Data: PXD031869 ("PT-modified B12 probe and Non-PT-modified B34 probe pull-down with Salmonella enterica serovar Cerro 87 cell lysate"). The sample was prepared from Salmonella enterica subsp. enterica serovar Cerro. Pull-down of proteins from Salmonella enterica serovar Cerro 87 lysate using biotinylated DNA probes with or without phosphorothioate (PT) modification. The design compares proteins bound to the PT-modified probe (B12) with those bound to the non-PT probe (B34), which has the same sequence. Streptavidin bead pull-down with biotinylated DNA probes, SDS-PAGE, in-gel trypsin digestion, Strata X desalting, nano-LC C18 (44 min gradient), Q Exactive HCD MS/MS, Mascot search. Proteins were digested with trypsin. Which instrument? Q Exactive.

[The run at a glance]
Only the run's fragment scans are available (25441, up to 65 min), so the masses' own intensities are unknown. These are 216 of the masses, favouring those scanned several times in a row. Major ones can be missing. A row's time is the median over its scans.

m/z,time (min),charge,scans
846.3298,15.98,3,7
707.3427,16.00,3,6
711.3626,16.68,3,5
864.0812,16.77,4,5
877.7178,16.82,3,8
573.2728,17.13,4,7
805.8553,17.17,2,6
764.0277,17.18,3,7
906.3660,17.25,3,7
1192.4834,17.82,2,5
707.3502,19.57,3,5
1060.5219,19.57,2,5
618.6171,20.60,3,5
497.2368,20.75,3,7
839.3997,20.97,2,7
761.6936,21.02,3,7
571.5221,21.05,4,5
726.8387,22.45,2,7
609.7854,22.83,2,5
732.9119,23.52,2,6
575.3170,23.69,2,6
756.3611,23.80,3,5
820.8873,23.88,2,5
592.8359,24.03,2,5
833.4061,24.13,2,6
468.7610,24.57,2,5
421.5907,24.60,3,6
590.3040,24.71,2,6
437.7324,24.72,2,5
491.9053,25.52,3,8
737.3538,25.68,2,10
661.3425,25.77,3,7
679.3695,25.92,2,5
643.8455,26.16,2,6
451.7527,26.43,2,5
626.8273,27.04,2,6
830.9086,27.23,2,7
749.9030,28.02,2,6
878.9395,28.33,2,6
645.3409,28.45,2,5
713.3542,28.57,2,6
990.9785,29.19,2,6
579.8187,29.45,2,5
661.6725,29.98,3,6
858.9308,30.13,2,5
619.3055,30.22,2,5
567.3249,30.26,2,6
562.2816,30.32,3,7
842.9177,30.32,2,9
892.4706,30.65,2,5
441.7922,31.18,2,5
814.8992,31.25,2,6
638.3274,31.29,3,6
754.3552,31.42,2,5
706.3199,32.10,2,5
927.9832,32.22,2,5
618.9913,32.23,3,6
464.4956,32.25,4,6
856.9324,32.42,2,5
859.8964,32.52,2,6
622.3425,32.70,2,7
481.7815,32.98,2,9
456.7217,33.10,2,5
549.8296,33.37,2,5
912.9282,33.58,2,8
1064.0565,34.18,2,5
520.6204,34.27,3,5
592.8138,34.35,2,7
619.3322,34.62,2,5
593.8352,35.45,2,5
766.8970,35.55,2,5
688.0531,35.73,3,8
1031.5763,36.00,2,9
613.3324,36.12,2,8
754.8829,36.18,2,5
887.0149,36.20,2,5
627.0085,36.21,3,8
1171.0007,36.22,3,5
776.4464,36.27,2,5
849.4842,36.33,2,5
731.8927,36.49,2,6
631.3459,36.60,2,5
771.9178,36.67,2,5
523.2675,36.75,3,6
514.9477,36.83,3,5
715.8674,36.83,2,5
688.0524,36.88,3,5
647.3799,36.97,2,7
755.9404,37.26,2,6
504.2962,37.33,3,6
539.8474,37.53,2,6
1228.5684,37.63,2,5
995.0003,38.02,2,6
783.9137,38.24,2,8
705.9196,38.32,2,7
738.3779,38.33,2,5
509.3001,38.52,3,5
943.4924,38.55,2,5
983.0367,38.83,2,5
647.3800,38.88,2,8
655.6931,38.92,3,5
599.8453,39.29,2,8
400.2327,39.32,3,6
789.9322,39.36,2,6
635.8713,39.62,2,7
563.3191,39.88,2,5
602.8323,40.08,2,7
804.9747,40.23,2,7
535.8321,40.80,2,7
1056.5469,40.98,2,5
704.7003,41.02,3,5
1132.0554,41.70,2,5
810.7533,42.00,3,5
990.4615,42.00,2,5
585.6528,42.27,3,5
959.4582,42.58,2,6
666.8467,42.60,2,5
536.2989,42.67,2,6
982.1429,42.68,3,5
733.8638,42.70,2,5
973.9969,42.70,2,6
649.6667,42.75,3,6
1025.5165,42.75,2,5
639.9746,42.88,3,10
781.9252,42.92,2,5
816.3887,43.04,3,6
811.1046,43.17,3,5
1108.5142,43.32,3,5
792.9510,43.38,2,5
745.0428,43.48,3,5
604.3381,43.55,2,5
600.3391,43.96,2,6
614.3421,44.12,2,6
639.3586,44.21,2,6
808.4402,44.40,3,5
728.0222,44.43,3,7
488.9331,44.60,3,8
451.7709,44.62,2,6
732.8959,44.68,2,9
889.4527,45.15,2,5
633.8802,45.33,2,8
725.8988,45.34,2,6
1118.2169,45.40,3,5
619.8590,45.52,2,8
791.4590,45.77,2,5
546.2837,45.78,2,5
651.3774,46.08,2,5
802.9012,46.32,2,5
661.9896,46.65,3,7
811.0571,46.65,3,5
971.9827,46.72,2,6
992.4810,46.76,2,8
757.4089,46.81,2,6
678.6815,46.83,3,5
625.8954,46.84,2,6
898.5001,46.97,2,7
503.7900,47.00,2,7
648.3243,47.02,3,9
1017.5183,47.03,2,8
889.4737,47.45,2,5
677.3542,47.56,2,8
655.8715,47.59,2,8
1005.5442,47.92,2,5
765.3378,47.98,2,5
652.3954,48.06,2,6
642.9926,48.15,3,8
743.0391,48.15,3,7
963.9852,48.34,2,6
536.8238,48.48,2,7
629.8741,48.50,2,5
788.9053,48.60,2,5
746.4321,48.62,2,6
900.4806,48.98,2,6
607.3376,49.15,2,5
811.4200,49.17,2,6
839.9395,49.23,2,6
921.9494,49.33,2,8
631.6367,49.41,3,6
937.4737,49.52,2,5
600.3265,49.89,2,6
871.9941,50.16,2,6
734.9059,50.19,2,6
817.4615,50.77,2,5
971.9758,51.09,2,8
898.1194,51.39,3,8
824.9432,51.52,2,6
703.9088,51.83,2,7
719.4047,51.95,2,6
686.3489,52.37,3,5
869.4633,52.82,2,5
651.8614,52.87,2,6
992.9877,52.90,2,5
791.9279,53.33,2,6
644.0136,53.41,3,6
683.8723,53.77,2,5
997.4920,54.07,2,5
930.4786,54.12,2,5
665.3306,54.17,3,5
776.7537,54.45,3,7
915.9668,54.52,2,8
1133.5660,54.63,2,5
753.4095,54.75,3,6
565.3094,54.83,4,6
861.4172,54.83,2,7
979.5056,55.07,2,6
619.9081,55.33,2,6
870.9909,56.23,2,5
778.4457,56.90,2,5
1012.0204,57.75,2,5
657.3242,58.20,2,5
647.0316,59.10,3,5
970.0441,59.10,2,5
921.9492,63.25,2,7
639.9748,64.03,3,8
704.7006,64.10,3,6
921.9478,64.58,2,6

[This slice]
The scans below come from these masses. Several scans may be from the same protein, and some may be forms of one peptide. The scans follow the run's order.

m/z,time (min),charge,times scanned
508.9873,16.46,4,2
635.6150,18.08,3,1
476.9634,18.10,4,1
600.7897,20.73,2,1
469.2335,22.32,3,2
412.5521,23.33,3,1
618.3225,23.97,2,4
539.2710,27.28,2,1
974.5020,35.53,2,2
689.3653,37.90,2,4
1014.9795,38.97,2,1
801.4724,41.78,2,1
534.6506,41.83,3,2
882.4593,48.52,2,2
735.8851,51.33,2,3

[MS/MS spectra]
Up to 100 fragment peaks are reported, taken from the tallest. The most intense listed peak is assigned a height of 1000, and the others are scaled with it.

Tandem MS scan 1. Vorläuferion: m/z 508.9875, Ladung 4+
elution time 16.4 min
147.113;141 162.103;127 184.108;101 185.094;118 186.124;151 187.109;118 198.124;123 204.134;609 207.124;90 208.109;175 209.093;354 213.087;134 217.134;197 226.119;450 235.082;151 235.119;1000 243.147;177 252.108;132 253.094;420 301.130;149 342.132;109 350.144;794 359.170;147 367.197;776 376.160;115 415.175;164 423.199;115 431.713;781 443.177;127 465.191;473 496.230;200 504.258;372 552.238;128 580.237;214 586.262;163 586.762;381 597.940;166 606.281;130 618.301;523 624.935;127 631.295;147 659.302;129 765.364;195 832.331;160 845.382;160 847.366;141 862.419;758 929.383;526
Shortlist:
* KNPDETHPHDPFNHYGK - 99%
Peak labels: 147.11 y1+; 185.09 PD-CO internal; 186.12 y2-H2O+; 187.11 y2-NH3+; 204.13 y2+; 207.12 HP-CO internal; 213.09 PD internal; 226.12 b2-NH3+; 235.12 HP internal; 243.15 b2+; 252.11 NH internal; 253.09 HD internal; 301.13 HY internal; 342.13 PDE internal; 350.14 PHD internal; 359.17 PFN internal; 367.20 y3+; 415.18 NHY internal; 423.20 y7-NH3++; 431.71 y7++; 443.18 PDET internal; 496.23 PFNH internal; 504.26 y4+; 580.24 PDETH internal; 586.26 b10++; 606.28 y10++; 618.30 y5+; 765.36 y6+; 845.38 y7-NH3+; 847.37 y14++; 862.42 y7+

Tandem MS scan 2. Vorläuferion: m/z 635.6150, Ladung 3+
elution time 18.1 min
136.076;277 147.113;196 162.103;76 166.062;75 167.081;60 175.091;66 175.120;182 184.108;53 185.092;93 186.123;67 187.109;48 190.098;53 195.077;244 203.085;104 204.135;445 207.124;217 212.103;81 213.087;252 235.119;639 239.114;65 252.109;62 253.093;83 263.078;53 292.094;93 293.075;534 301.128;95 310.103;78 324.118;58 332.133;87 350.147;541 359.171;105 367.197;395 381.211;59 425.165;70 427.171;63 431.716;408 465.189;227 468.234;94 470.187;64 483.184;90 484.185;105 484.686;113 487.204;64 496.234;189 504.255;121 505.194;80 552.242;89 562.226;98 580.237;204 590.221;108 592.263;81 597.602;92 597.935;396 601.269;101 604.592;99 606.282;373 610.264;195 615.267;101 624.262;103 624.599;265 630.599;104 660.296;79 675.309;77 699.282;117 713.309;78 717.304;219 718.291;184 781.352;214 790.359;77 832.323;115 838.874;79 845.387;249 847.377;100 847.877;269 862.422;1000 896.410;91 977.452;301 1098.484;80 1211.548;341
Compared with scan 1, the neutral mass is about 128.10 Da lighter. Recurring here: that scan's y1+, y2+, y3+, y4+, y7+, y7++, y10++ and y14++.
Shortlist:
* NPDETHPHDPFNHYGK - 99%
Peak labels: 136.08 Y immonium; 147.11 y1+; 184.11 a2+; 186.12 y2-H2O+; 187.11 y2-NH3+; 195.08 b2-NH3+; 204.14 y2+; 212.10 b2+; 310.10 b3-NH3+; 350.15 PHD internal; 359.17 PFN internal; 367.20 y3+; 431.72 y7++; 483.18 DETH internal; 487.20 HPHD internal; 496.23 PFNH internal; 504.26 y4+; 562.23 b10-NH3++; 580.24 PDETH internal; 597.60 y15+++; 601.27 y5-NH3+; 606.28 y10++; 781.35 y13-NH3++; 838.87 y14-NH3++; 845.39 y7-NH3+; 847.38 y14++; 862.42 y7+; 977.45 y8+; 1211.55 y10+

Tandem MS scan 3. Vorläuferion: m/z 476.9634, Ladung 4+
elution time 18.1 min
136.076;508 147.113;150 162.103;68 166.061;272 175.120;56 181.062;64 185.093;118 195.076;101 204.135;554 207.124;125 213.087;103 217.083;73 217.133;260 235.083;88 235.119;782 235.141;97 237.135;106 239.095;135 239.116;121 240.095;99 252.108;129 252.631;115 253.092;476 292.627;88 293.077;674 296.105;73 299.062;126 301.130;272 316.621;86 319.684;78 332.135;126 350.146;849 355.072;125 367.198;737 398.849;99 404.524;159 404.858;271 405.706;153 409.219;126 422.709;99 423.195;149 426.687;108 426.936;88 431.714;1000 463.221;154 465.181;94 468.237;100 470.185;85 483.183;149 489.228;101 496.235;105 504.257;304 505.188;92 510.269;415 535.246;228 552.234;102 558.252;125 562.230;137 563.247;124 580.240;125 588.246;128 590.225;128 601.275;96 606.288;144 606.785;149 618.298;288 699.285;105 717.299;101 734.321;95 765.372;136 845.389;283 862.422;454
The same neutral mass as scan 2, in a different charge state and at about the same time. The peaks in common include scan 2's y1+, y2+, y3+, y4+, y7+, y7++ and y10++.
Shortlist:
* NPDETHPHDPFNHYGK - 99%
Peak labels: 136.08 Y immonium; 147.11 y1+; 195.08 b2-NH3+; 204.14 y2+; 252.63 y4++; 350.15 PHD internal; 367.20 y3+; 404.52 y10+++; 431.71 y7++; 483.18 DETH internal; 489.23 y8++; 504.26 y4+; 562.23 b10-NH3++; 580.24 PDETH internal; 601.28 y5-NH3+; 606.29 y10++; 606.79 y10++ isotope; 618.30 y5+; 765.37 y6+; 845.39 y7-NH3+; 862.42 y7+

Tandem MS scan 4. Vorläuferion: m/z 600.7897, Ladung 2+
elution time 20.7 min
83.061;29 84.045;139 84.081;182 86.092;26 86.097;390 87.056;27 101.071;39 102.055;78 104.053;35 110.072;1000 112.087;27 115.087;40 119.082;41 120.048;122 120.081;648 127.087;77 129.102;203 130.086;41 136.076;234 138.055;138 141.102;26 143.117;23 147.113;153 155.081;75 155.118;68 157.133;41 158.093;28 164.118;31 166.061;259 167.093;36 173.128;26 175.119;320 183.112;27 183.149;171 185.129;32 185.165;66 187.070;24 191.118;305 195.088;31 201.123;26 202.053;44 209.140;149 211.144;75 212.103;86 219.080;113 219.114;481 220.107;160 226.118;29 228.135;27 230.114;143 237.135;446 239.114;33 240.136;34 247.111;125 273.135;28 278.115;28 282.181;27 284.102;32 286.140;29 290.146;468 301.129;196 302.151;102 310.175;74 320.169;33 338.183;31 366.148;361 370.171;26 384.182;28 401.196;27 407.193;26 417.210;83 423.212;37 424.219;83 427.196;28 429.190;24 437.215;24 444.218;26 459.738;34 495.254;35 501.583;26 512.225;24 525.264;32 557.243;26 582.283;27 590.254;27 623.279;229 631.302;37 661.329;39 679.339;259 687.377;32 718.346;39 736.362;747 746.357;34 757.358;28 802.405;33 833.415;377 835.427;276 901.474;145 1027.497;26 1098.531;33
Shortlist:
* FAM[Oxidation]VGPGTNYK - 99%
Peak labels: 84.08 K-NH3 immonium; 87.06 N immonium; 104.05 M immonium; 120.08 F immonium; 129.10 y1-H2O+; 130.09 y1-NH3+; 136.08 Y immonium; 147.11 y1+; 191.12 a2+; 212.10 GPG internal; 219.11 b2+; 302.15 b3-CH4SO+; 310.18 y2+; 366.15 b3+; 370.17 PGTN internal; 407.19 y3-NH3+; 424.22 y3+; 525.26 y4+; 582.28 y5+; 661.33 y6-H2O+; 679.34 y6+; 718.35 y7-H2O+; 736.36 y7+; 835.43 y8+

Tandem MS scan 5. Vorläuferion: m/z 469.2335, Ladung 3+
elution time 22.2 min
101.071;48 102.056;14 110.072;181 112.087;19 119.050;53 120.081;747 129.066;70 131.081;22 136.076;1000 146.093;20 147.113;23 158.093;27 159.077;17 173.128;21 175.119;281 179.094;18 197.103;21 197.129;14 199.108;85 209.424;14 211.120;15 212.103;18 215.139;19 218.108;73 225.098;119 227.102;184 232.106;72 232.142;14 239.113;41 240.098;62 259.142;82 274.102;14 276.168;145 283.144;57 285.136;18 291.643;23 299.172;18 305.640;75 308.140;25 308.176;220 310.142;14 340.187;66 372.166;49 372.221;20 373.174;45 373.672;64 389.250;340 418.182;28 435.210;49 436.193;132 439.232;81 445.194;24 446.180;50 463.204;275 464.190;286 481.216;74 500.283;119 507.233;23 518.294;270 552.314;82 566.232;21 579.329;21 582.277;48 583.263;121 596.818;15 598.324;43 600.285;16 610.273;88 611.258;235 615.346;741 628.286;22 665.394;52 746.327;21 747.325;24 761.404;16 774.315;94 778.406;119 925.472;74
Shortlist:
* QQSHFYPEITR - 99%
Peak labels: 101.07 a1+; 102.06 E immonium; 110.07 H immonium; 112.09 R-NH3 immonium; 120.08 F immonium; 136.08 Y immonium; 158.09 y1-NH3+; 175.12 y1+; 197.10 SH-CO internal; 197.13 IT-H2O internal; 199.11 PE-CO internal; 215.14 IT internal; 225.10 SH internal; 227.10 PE internal; 232.11 b4-H2O++; 239.11 b2-H2O+; 240.10 b2-NH3+; 259.14 y2-NH3+; 276.17 y2+; 285.14 HF internal; 299.17 y5-H2O++; 305.64 b5-H2O++; 308.18 y5++; 340.19 PEI internal; 372.17 SHF internal; 372.22 y3-NH3+; 389.25 y3+; 436.19 b7-NH3++; 463.20 b4-H2O+; 464.19 b4-NH3+; 481.22 b4+; 500.28 y4-H2O+; 518.29 y4+; 598.32 y5-NH3+; 600.29 a5+; 610.27 b5-H2O+; 611.26 b5-NH3+; 615.35 y5+; 628.29 b5+; 774.32 b6-NH3+; 778.41 y6+; 925.47 y7+

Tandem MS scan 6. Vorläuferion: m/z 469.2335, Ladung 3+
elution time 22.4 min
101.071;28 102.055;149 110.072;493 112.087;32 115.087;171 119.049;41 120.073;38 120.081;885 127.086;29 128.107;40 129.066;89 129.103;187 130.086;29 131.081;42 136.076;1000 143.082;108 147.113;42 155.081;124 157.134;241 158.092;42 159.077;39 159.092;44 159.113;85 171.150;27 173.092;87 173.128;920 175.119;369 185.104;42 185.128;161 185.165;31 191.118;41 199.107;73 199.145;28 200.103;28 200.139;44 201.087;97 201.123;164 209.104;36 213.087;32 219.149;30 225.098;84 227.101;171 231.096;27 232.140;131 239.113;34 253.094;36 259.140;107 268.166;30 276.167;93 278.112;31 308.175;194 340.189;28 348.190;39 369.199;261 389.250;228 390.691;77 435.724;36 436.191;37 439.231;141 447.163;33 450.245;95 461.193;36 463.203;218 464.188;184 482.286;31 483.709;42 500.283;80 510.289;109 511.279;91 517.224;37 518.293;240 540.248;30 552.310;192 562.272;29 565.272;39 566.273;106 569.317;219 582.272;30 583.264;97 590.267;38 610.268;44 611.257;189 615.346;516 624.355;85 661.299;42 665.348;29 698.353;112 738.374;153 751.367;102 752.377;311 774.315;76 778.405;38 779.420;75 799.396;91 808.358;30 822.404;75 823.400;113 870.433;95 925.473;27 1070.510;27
The same precursor as scan 5 and at about the same time. The peaks in common include scan 5's y1+, y2+, y3+, y4+, y5+, y5++, y6+ and y7+.
Shortlist:
* QQSHFYPEITR - 99%
Peak labels: 101.07 a1+; 102.06 E immonium; 110.07 H immonium; 112.09 R-NH3 immonium; 120.08 F immonium; 136.08 Y immonium; 158.09 y1-NH3+; 175.12 y1+; 199.11 PE-CO internal; 225.10 SH internal; 227.10 PE internal; 239.11 b2-H2O+; 259.14 y2-NH3+; 276.17 y2+; 308.18 y5++; 389.25 y3+; 436.19 b7-NH3++; 463.20 b4-H2O+; 464.19 b4-NH3+; 500.28 y4-H2O+; 518.29 y4+; 610.27 b5-H2O+; 611.26 b5-NH3+; 615.35 y5+; 774.32 b6-NH3+; 778.41 y6+; 925.47 y7+

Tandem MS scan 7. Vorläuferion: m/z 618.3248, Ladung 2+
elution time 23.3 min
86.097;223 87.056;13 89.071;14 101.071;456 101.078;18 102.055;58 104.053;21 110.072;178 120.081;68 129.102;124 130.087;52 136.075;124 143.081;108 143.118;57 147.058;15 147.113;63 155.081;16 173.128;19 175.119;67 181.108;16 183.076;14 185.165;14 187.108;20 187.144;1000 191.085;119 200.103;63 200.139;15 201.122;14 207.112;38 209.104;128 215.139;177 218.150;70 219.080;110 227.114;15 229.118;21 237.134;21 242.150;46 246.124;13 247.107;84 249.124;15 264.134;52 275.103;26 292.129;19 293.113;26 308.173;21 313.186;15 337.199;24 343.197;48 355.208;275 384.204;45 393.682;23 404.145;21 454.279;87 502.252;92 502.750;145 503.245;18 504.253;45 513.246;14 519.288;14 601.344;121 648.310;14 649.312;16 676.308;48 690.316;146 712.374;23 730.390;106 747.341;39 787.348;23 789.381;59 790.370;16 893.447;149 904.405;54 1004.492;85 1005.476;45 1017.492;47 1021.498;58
Shortlist:
* TLQYEFVHAK - 99%
Peak labels: 86.10 L/I immonium; 101.07 Q immonium; 102.06 E immonium; 110.07 H immonium; 120.08 F immonium; 129.10 y1-H2O+; 130.09 y1-NH3+; 136.08 Y immonium; 147.11 y1+; 181.11 HA-CO internal; 187.14 a2+; 200.14 y2-H2O+; 201.12 y2-NH3+; 209.10 HA internal; 215.14 b2+; 218.15 y2+; 237.13 VH internal; 242.15 LQ internal; 264.13 QY-CO internal; 275.10 YE-H2O internal; 292.13 QY internal; 293.11 YE internal; 308.17 VHA internal; 337.20 y3-H2O+; 343.20 b3+; 355.21 y3+; 384.20 FVH internal; 454.28 y4+; 502.25 y8-H2O++; 502.75 y8-NH3++; 513.25 EFVH internal; 601.34 y5+; 712.37 y6-H2O+; 730.39 y6+; 893.45 y7+; 1004.49 y8-NH3+

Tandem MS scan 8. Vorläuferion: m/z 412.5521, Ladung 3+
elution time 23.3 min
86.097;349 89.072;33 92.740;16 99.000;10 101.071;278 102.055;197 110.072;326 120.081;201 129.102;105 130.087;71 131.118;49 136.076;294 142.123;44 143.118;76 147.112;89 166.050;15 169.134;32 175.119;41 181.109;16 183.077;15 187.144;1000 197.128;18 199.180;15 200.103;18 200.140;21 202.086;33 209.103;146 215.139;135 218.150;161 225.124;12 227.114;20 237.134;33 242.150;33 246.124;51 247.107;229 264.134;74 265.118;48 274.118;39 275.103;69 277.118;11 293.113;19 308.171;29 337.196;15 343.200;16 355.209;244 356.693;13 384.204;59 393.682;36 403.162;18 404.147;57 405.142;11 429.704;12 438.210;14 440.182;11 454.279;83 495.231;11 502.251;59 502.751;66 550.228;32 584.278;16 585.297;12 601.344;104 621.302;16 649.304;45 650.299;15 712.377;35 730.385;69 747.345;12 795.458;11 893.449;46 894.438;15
The same neutral mass as scan 7, at another charge and at about the same time. Recurring here: that scan's b3+, y1+, y2+, y3+, y4+, y5+, y6+ and y7+.
Shortlist:
* TLQYEFVHAK - 99%
Peak labels: 86.10 L/I immonium; 101.07 Q immonium; 102.06 E immonium; 110.07 H immonium; 120.08 F immonium; 129.10 y1-H2O+; 130.09 y1-NH3+; 136.08 Y immonium; 147.11 y1+; 181.11 HA-CO internal; 187.14 a2+; 197.13 b2-H2O+; 200.14 y2-H2O+; 209.10 HA internal; 215.14 b2+; 218.15 y2+; 237.13 VH internal; 242.15 LQ internal; 265.12 YE-CO internal; 275.10 YE-H2O internal; 277.12 EF internal; 293.11 YE internal; 308.17 VHA internal; 337.20 y3-H2O+; 343.20 b3+; 355.21 y3+; 356.69 y6-H2O++; 384.20 FVH internal; 440.18 YEF internal; 454.28 y4+; 502.25 y8-H2O++; 502.75 y8-NH3++; 601.34 y5+; 712.38 y6-H2O+; 730.39 y6+; 893.45 y7+

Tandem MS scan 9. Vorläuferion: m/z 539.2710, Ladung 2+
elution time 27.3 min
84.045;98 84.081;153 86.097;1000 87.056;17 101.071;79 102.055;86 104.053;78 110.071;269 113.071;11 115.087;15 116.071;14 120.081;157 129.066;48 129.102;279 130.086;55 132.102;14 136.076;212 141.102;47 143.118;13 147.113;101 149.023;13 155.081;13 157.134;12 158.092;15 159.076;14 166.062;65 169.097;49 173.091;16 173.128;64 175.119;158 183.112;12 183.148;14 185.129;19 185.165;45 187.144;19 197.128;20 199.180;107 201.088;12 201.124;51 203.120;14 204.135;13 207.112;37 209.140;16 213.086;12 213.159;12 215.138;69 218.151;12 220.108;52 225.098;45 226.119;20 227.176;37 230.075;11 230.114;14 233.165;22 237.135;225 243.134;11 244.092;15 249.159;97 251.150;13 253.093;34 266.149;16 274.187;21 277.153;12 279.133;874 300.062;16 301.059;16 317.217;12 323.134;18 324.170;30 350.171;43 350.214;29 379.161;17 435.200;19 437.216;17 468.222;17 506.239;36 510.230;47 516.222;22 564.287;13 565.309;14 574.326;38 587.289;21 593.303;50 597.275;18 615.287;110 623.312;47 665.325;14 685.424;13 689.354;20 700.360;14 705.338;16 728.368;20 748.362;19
Shortlist:
* VHSSGFIAPY - 98%
Peak labels: 86.10 L/I immonium; 110.07 H immonium; 120.08 F immonium; 136.08 Y immonium; 141.10 AP-CO internal; 157.13 IA-CO internal; 169.10 AP internal; 185.13 IA internal; 209.14 a2+; 225.10 HS internal; 237.14 b2+; 279.13 y2+; 324.17 b3+; 350.17 y3+; 379.16 SSGF internal; 468.22 b5+; 587.29 a6+; 597.28 b6-H2O+; 615.29 b6+; 728.37 b7+

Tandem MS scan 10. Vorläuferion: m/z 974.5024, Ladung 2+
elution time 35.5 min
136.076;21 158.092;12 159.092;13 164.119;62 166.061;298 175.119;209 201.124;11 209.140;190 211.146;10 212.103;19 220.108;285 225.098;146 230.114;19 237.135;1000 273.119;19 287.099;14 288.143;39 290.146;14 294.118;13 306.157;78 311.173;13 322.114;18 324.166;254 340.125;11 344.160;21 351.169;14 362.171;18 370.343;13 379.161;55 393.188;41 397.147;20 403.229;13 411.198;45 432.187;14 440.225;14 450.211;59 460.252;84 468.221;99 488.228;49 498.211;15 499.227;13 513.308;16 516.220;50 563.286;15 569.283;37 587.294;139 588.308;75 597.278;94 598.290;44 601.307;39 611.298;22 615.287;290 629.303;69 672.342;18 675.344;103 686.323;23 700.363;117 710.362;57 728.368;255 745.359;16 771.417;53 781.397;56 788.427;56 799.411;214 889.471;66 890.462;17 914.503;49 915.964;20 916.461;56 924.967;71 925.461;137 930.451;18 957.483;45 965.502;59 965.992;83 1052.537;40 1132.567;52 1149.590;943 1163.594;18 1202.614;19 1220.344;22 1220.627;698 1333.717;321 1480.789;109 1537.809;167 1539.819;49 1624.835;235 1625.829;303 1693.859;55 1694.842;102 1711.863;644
Compared with scan 9, the neutral mass is about 870.46 Da heavier. Shared peaks include scan 9's b2+, b3+, b5+, b6+ and b7+. Moved by the same mass: scan 9's y2+ to 1149.59 (y10+ here), y3+ to 1220.63 (y11+ here).
Shortlist:
* VHSSGFIAPYTLSQGLDR - 99%
Peak labels: 136.08 Y immonium; 158.09 y1-NH3+; 175.12 y1+; 201.12 LS internal; 209.14 a2+; 225.10 HS internal; 237.14 b2+; 273.12 y2-NH3+; 290.15 y2+; 306.16 b3-H2O+; 324.17 b3+; 344.16 PYT-H2O internal; 362.17 PYT internal; 379.16 SSGF internal; 393.19 b4-H2O+; 403.23 y3+; 411.20 b4+; 440.23 a5+; 450.21 b5-H2O+; 460.25 y4+; 468.22 b5+; 587.29 a6+; 588.31 y5+; 597.28 b6-H2O+; 615.29 b6+; 675.34 y6+; 710.36 b7-H2O+; 728.37 b7+; 771.42 a8+; 781.40 b8-H2O+; 788.43 y7+; 799.41 b8+; 889.47 y8+; 915.96 y17-H2O++; 916.46 y17-NH3++; 924.97 y17++; 925.46 y17++ isotope; 965.50 prec-H2O++; 965.99 prec-NH3++; 1052.54 y9+; 1132.57 y10-NH3+; 1149.59 y10+; 1202.61 y11-H2O+; 1220.63 y11+; 1333.72 y12+; 1480.79 y13+; 1537.81 y14+; 1624.84 y15+; 1625.83 y15+ isotope; 1693.86 y16-H2O+; 1694.84 y16-NH3+; 1711.86 y16+

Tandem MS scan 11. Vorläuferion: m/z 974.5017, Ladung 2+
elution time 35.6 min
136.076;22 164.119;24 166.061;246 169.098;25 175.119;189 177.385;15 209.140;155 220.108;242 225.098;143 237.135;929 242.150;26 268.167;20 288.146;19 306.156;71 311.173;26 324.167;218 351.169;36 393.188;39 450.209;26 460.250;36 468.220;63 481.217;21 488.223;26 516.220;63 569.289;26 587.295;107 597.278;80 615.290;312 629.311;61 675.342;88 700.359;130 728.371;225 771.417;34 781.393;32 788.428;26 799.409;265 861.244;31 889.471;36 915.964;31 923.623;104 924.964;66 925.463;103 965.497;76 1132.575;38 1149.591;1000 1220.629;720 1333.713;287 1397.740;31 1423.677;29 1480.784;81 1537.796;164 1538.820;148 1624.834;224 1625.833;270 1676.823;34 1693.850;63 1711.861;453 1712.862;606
The same precursor as scan 10 and at about the same time. Recurring here: that scan's y10+, y11+, y12+, y13+, y14+, y15+, y16+ and y17++.
Shortlist:
* VHSSGFIAPYTLSQGLDR - 99%
Peak labels: 136.08 Y immonium; 169.10 AP internal; 175.12 y1+; 209.14 a2+; 225.10 HS internal; 237.14 b2+; 306.16 b3-H2O+; 324.17 b3+; 393.19 b4-H2O+; 450.21 b5-H2O+; 460.25 y4+; 468.22 b5+; 587.30 a6+; 597.28 b6-H2O+; 615.29 b6+; 675.34 y6+; 728.37 b7+; 771.42 a8+; 781.39 b8-H2O+; 788.43 y7+; 799.41 b8+; 889.47 y8+; 915.96 y17-H2O++; 924.96 y17++; 925.46 y17++ isotope; 965.50 prec-H2O++; 1149.59 y10+; 1220.63 y11+; 1333.71 y12+; 1480.78 y13+; 1537.80 y14+; 1624.83 y15+; 1625.83 y15+ isotope; 1693.85 y16-H2O+; 1711.86 y16+; 1712.86 y16+ isotope

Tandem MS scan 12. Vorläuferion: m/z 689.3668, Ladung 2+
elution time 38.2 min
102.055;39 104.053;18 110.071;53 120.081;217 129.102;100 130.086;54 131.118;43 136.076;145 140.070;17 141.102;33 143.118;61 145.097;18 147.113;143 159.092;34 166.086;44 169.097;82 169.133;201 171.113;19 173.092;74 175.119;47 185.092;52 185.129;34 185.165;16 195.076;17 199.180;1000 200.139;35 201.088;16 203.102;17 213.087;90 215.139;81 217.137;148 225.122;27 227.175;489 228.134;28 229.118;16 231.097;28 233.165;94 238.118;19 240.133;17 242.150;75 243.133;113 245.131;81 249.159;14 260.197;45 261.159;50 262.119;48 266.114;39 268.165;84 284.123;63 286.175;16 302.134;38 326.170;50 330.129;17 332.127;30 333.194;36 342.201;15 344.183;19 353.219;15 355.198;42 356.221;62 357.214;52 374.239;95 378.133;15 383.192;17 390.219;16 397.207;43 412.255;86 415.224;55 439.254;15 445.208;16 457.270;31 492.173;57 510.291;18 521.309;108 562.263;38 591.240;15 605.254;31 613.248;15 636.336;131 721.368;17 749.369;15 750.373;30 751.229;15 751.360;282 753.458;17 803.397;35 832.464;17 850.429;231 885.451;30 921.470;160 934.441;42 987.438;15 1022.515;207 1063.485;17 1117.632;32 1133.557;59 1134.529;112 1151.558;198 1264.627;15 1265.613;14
Shortlist:
* LLETAVDDFNIK - 99%
Peak labels: 102.06 E immonium; 120.08 F immonium; 129.10 y1-H2O+; 130.09 y1-NH3+; 143.12 AV-CO internal; 145.10 TA-CO internal; 147.11 y1+; 171.11 AV internal; 173.09 TA internal; 199.18 a2+; 200.14 NI-CO internal; 203.10 ET-CO internal; 213.09 ET-H2O internal; 215.14 LE-CO internal; 225.12 LE-H2O internal; 227.18 b2+; 228.13 NI internal; 231.10 ET internal; 243.13 LE internal; 260.20 y2+; 262.12 FN internal; 284.12 ETA-H2O internal; 302.13 ETA internal; 326.17 LET-H2O internal; 330.13 VDD internal; 344.18 LET internal; 356.22 b3+; 357.21 y3-NH3+; 374.24 y3+; 439.25 b4-H2O+; 457.27 b4+; 492.17 DDFN internal; 510.29 b5-H2O+; 521.31 y4+; 636.34 y5+; 751.36 y6+; 850.43 y7+; 921.47 y8+; 1022.52 y9+; 1133.56 y10-H2O+; 1134.53 y10-NH3+; 1151.56 y10+

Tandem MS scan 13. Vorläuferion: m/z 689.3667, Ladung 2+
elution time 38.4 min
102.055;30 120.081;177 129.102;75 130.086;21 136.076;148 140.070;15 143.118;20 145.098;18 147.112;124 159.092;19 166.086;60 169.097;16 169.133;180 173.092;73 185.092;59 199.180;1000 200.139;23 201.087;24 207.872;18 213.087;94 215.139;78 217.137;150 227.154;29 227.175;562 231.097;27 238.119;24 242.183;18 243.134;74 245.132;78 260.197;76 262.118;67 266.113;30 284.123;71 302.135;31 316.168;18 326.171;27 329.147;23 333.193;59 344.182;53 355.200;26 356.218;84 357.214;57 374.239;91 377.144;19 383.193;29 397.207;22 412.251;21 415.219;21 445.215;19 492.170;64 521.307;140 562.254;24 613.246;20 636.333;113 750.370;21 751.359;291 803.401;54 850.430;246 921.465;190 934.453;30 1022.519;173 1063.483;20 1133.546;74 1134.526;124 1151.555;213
The same precursor as scan 12 and at about the same time. Recurring here: scan 12's y3+, y4+, y5+, y6+, y7+, y8+, y9+ and y10+.
Shortlist:
* LLETAVDDFNIK - 99%
Peak labels: 102.06 E immonium; 120.08 F immonium; 129.10 y1-H2O+; 130.09 y1-NH3+; 145.10 TA-CO internal; 147.11 y1+; 173.09 TA internal; 199.18 a2+; 213.09 ET-H2O internal; 215.14 LE-CO internal; 227.18 b2+; 231.10 ET internal; 243.13 LE internal; 260.20 y2+; 262.12 FN internal; 284.12 ETA-H2O internal; 302.14 ETA internal; 326.17 LET-H2O internal; 344.18 LET internal; 356.22 b3+; 357.21 y3-NH3+; 374.24 y3+; 377.14 DFN internal; 415.22 LETA internal; 492.17 DDFN internal; 521.31 y4+; 636.33 y5+; 751.36 y6+; 850.43 y7+; 921.47 y8+; 1022.52 y9+; 1133.55 y10-H2O+; 1134.53 y10-NH3+; 1151.56 y10+

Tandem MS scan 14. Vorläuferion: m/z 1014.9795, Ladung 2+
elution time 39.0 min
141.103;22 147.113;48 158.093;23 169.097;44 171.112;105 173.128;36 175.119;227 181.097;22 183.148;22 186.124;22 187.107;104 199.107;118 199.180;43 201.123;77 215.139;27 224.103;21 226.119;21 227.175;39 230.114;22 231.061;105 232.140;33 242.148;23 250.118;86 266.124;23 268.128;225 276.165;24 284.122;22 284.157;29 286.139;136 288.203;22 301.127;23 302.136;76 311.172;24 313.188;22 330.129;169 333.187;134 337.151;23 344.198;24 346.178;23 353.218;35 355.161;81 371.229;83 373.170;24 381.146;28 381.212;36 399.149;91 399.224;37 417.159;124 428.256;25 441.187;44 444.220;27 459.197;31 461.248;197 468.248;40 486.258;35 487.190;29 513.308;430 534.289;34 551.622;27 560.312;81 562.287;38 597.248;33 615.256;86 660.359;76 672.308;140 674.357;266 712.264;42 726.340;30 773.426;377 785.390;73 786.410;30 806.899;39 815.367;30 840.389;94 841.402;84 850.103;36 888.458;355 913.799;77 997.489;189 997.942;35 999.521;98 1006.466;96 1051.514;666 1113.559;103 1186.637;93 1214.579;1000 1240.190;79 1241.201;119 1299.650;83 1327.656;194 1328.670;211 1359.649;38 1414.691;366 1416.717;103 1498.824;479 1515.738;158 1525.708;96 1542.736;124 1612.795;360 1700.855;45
Shortlist:
* DDVSPTSLYYDVNVQGTR - 99%
Peak labels: 158.09 y1-NH3+; 169.10 VS-H2O internal; 171.11 PT-CO internal; 173.13 SL-CO internal; 175.12 y1+; 181.10 PT-H2O internal; 187.11 VS internal; 199.11 PT internal; 201.12 SL internal; 231.06 b2+; 268.13 SPT-H2O internal; 276.17 y2+; 286.14 SPT internal; 302.14 a3+; 313.19 VNV internal; 330.13 b3+; 333.19 y3+; 373.17 SPTS internal; 399.15 b4-H2O+; 399.22 PTSL internal; 417.16 b4+; 444.22 y4-NH3+; 461.25 y4+; 560.31 y5+; 562.29 PTSLY internal; 597.25 b6-H2O+; 615.26 b6+; 674.36 y6+; 773.43 y7+; 806.90 y14++; 815.37 b8+; 841.40 y15-H2O++; 888.46 y8+; 1006.47 prec-NH3++; 1051.51 y9+; 1214.58 y10+; 1327.66 y11+; 1328.67 y11+ isotope; 1414.69 y12+; 1515.74 y13+; 1612.80 y14+

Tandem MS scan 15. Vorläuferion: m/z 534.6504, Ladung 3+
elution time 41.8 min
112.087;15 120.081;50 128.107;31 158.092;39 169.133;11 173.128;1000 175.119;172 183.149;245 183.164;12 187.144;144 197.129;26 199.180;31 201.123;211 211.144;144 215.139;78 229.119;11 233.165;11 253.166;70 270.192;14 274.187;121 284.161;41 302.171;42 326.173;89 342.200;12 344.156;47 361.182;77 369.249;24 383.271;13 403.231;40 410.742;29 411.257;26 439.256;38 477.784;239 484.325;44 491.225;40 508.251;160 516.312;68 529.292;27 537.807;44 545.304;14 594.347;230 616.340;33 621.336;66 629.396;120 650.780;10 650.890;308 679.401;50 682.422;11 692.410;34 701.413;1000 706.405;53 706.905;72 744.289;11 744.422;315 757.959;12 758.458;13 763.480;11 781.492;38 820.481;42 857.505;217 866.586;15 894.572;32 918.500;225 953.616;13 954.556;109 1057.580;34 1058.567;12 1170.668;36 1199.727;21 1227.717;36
Shortlist:
* SLTIIRPTVIFGER - 99%
Peak labels: 112.09 R-NH3 immonium; 120.08 F immonium; 158.09 y1-NH3+; 173.13 a2+; 175.12 y1+; 187.14 LT-CO internal; 197.13 LT-H2O internal; 201.12 b2+; 215.14 LT internal; 270.19 IR internal; 284.16 b3-H2O+; 302.17 b3+; 344.16 y3-NH3+; 361.18 y3+; 411.26 PTVI internal; 484.33 TIIR internal; 491.23 y4-NH3+; 508.25 y4+; 529.29 y9-NH3++; 537.81 y9++; 594.35 y10++; 621.34 y5+; 650.89 y11++; 692.41 y12-H2O++; 701.41 y12++; 757.96 y13++; 758.46 y13++ isotope; 763.48 b7-H2O+; 781.49 b7+; 918.50 y8+; 1057.58 y9-NH3+; 1170.67 y10-NH3+

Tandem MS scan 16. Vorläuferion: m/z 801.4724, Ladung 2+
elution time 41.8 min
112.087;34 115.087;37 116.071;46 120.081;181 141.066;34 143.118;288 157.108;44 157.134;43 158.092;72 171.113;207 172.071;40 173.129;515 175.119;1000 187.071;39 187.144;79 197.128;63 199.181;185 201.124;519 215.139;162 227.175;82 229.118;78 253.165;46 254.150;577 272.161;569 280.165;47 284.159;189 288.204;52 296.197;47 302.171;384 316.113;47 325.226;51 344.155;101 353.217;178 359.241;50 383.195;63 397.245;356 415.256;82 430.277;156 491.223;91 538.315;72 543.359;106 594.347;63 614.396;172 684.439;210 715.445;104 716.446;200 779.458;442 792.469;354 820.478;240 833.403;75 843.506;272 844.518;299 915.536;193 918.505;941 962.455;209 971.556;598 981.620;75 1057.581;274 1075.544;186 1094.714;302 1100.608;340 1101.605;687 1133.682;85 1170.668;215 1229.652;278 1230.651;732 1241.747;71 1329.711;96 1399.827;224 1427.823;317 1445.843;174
Same neutral mass as scan 15, at another charge and at about the same time. Shared peaks include scan 15's b2+, b3+, y1+, y8+ and y10++.
Shortlist:
* SLTIIRPTVIFGER - 99%
Peak labels: 112.09 R-NH3 immonium; 120.08 F immonium; 157.11 y1-H2O+; 158.09 y1-NH3+; 173.13 a2+; 175.12 y1+; 187.07 GE internal; 187.14 LT-CO internal; 197.13 LT-H2O internal; 199.18 II-CO internal; 201.12 b2+; 215.14 LT internal; 227.18 II internal; 284.16 b3-H2O+; 302.17 b3+; 344.16 y3-NH3+; 397.25 b4-H2O+; 415.26 b4+; 491.22 y4-NH3+; 594.35 y10++; 684.44 b6+; 792.47 prec-H2O++; 918.51 y8+; 981.62 b9+; 1057.58 y9-NH3+; 1170.67 y10-NH3+; 1241.75 b11+; 1399.83 a13+; 1427.82 b13+

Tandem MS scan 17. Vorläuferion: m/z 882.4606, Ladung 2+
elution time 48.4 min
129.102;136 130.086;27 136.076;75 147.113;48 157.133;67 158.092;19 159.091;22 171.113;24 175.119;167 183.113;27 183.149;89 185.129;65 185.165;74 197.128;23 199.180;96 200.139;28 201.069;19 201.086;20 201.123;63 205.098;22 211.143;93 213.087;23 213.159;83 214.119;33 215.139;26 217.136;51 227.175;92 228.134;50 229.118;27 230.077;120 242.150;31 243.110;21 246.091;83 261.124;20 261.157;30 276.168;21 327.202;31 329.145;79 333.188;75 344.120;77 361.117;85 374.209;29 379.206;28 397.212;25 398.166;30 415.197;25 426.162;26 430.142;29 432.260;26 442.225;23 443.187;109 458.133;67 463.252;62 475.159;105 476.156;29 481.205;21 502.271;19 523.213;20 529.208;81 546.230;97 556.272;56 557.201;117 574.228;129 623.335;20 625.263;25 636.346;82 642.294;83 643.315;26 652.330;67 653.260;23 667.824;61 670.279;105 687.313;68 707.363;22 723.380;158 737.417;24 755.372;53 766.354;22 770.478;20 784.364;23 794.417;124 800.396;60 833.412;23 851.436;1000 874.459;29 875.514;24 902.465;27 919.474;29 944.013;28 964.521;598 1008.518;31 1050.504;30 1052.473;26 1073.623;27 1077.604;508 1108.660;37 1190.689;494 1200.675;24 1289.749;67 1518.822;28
Shortlist:
* MNDNVLLIGASGFVGTR - 99%
Peak labels: 158.09 y1-NH3+; 171.11 IG internal; 175.12 y1+; 185.17 VL-CO internal; 199.18 LL-CO internal; 205.10 GF internal; 213.16 VL internal; 214.12 NV internal; 227.18 LL internal; 230.08 ND internal; 242.15 IGA internal; 246.09 b2+; 276.17 y2+; 327.20 NVL internal; 329.15 DNV internal; 333.19 y3+; 344.12 NDN internal; 361.12 b3+; 432.26 y4+; 443.19 NDNV internal; 458.13 b4-NH3+; 475.16 b4+; 546.23 a5+; 557.20 b5-NH3+; 574.23 b5+; 636.35 y6+; 687.31 b6+; 723.38 y7+; 794.42 y8+; 800.40 b7+; 851.44 y9+; 964.52 y10+; 1077.60 y11+; 1190.69 y12+; 1289.75 y13+; 1518.82 y15+

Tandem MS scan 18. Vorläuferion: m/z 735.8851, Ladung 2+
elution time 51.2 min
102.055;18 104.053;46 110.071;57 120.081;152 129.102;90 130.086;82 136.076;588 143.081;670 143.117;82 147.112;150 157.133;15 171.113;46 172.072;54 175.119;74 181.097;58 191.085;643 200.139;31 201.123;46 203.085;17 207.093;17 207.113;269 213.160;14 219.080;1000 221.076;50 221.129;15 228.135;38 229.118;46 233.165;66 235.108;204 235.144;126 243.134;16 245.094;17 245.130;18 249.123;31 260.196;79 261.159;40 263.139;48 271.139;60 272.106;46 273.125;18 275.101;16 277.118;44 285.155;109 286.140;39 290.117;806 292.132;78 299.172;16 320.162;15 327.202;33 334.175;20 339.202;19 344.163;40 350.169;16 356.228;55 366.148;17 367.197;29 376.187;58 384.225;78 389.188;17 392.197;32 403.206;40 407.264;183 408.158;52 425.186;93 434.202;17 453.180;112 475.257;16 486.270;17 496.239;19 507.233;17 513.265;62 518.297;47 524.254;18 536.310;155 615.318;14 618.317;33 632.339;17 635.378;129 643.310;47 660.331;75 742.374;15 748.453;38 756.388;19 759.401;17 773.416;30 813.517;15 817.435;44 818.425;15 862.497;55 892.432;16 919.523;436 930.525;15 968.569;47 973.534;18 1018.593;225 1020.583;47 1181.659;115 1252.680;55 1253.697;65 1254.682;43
Shortlist:
* SMAYVGNIVEFIK - 99%
Peak labels: 102.06 E immonium; 104.05 M immonium; 120.08 F immonium; 129.10 y1-H2O+; 130.09 y1-NH3+; 136.08 Y immonium; 147.11 y1+; 172.07 GN internal; 191.09 a2+; 200.14 NI-CO internal; 201.12 VE-CO internal; 203.09 MA internal; 207.11 AY-CO internal; 213.16 IV internal; 219.08 b2+; 228.14 NI internal; 229.12 VE internal; 233.17 FI-CO internal; 235.11 AY internal; 235.14 YV-CO internal; 249.12 EF-CO internal; 260.20 y2+; 261.16 FI internal; 263.14 YV internal; 271.14 VGN internal; 272.11 b3-H2O+; 277.12 EF internal; 285.16 GNI internal; 290.12 b3+; 320.16 YVG internal; 327.20 NIV internal; 334.18 AYV internal; 366.15 MAY internal; 376.19 VEF internal; 384.23 VGNI internal; 407.26 y3+; 425.19 a4+; 434.20 YVGN internal; 453.18 b4+; 518.30 y4-H2O+; 536.31 y4+; 635.38 y5+; 748.45 y6+; 862.50 y7+; 919.52 y8+; 1018.59 y9+; 1181.66 y10+

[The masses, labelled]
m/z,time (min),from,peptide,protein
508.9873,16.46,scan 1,KNPDETHPHDPFNHYGK,NAD-dependent epimerase/dehydratase family protein (A0A2T9Q355)
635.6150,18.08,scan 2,NPDETHPHDPFNHYGK,NAD-dependent epimerase/dehydratase family protein (A0A2T9Q355)
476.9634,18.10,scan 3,NPDETHPHDPFNHYGK,NAD-dependent epimerase/dehydratase family protein (A0A2T9Q355)
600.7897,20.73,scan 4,FAM[Oxidation]VGPGTNYK,NAD-dependent epimerase/dehydratase family protein (A0A2T9Q355)
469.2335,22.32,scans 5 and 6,QQSHFYPEITR,NAD-dependent epimerase/dehydratase family protein (A0A2T9Q355)
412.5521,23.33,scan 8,TLQYEFVHAK,NAD-dependent epimerase/dehydratase family protein (A0A2T9Q355)
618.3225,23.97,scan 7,TLQYEFVHAK,NAD-dependent epimerase/dehydratase family protein (A0A2T9Q355)
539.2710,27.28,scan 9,VHSSGFIAPY,NAD-dependent epimerase/dehydratase family protein (A0A2T9Q355)
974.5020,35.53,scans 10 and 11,VHSSGFIAPYTLSQGLDR,NAD-dependent epimerase/dehydratase family protein (A0A2T9Q355)
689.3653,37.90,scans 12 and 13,LLETAVDDFNIK,NAD-dependent epimerase/dehydratase family protein (A0A2T9Q355)
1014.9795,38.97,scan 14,DDVSPTSLYYDVNVQGTR,NAD-dependent epimerase/dehydratase family protein (A0A2T9Q355)
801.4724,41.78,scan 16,SLTIIRPTVIFGER,NAD-dependent epimerase/dehydratase family protein (A0A2T9Q355)
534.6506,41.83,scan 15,SLTIIRPTVIFGER,NAD-dependent epimerase/dehydratase family protein (A0A2T9Q355)
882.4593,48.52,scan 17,MNDNVLLIGASGFVGTR,NAD-dependent epimerase/dehydratase family protein (A0A2T9Q355)
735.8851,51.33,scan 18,SMAYVGNIVEFIK,NAD-dependent epimerase/dehydratase family protein (A0A2T9Q355)

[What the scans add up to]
- Scans 1, 2, 3, 4, 5, 6, 7, 8, 9, 10, 11, 12, 13, 14, 15, 16, 17 and 18: 12 peptides of NAD-dependent epimerase/dehydratase family protein (A6E75_09010, A0A2T9Q355). These scans cover residues 1-29, 34-44, 73-90, 118-134, 155-168, 185-208 and 295-322 of its 331 residues.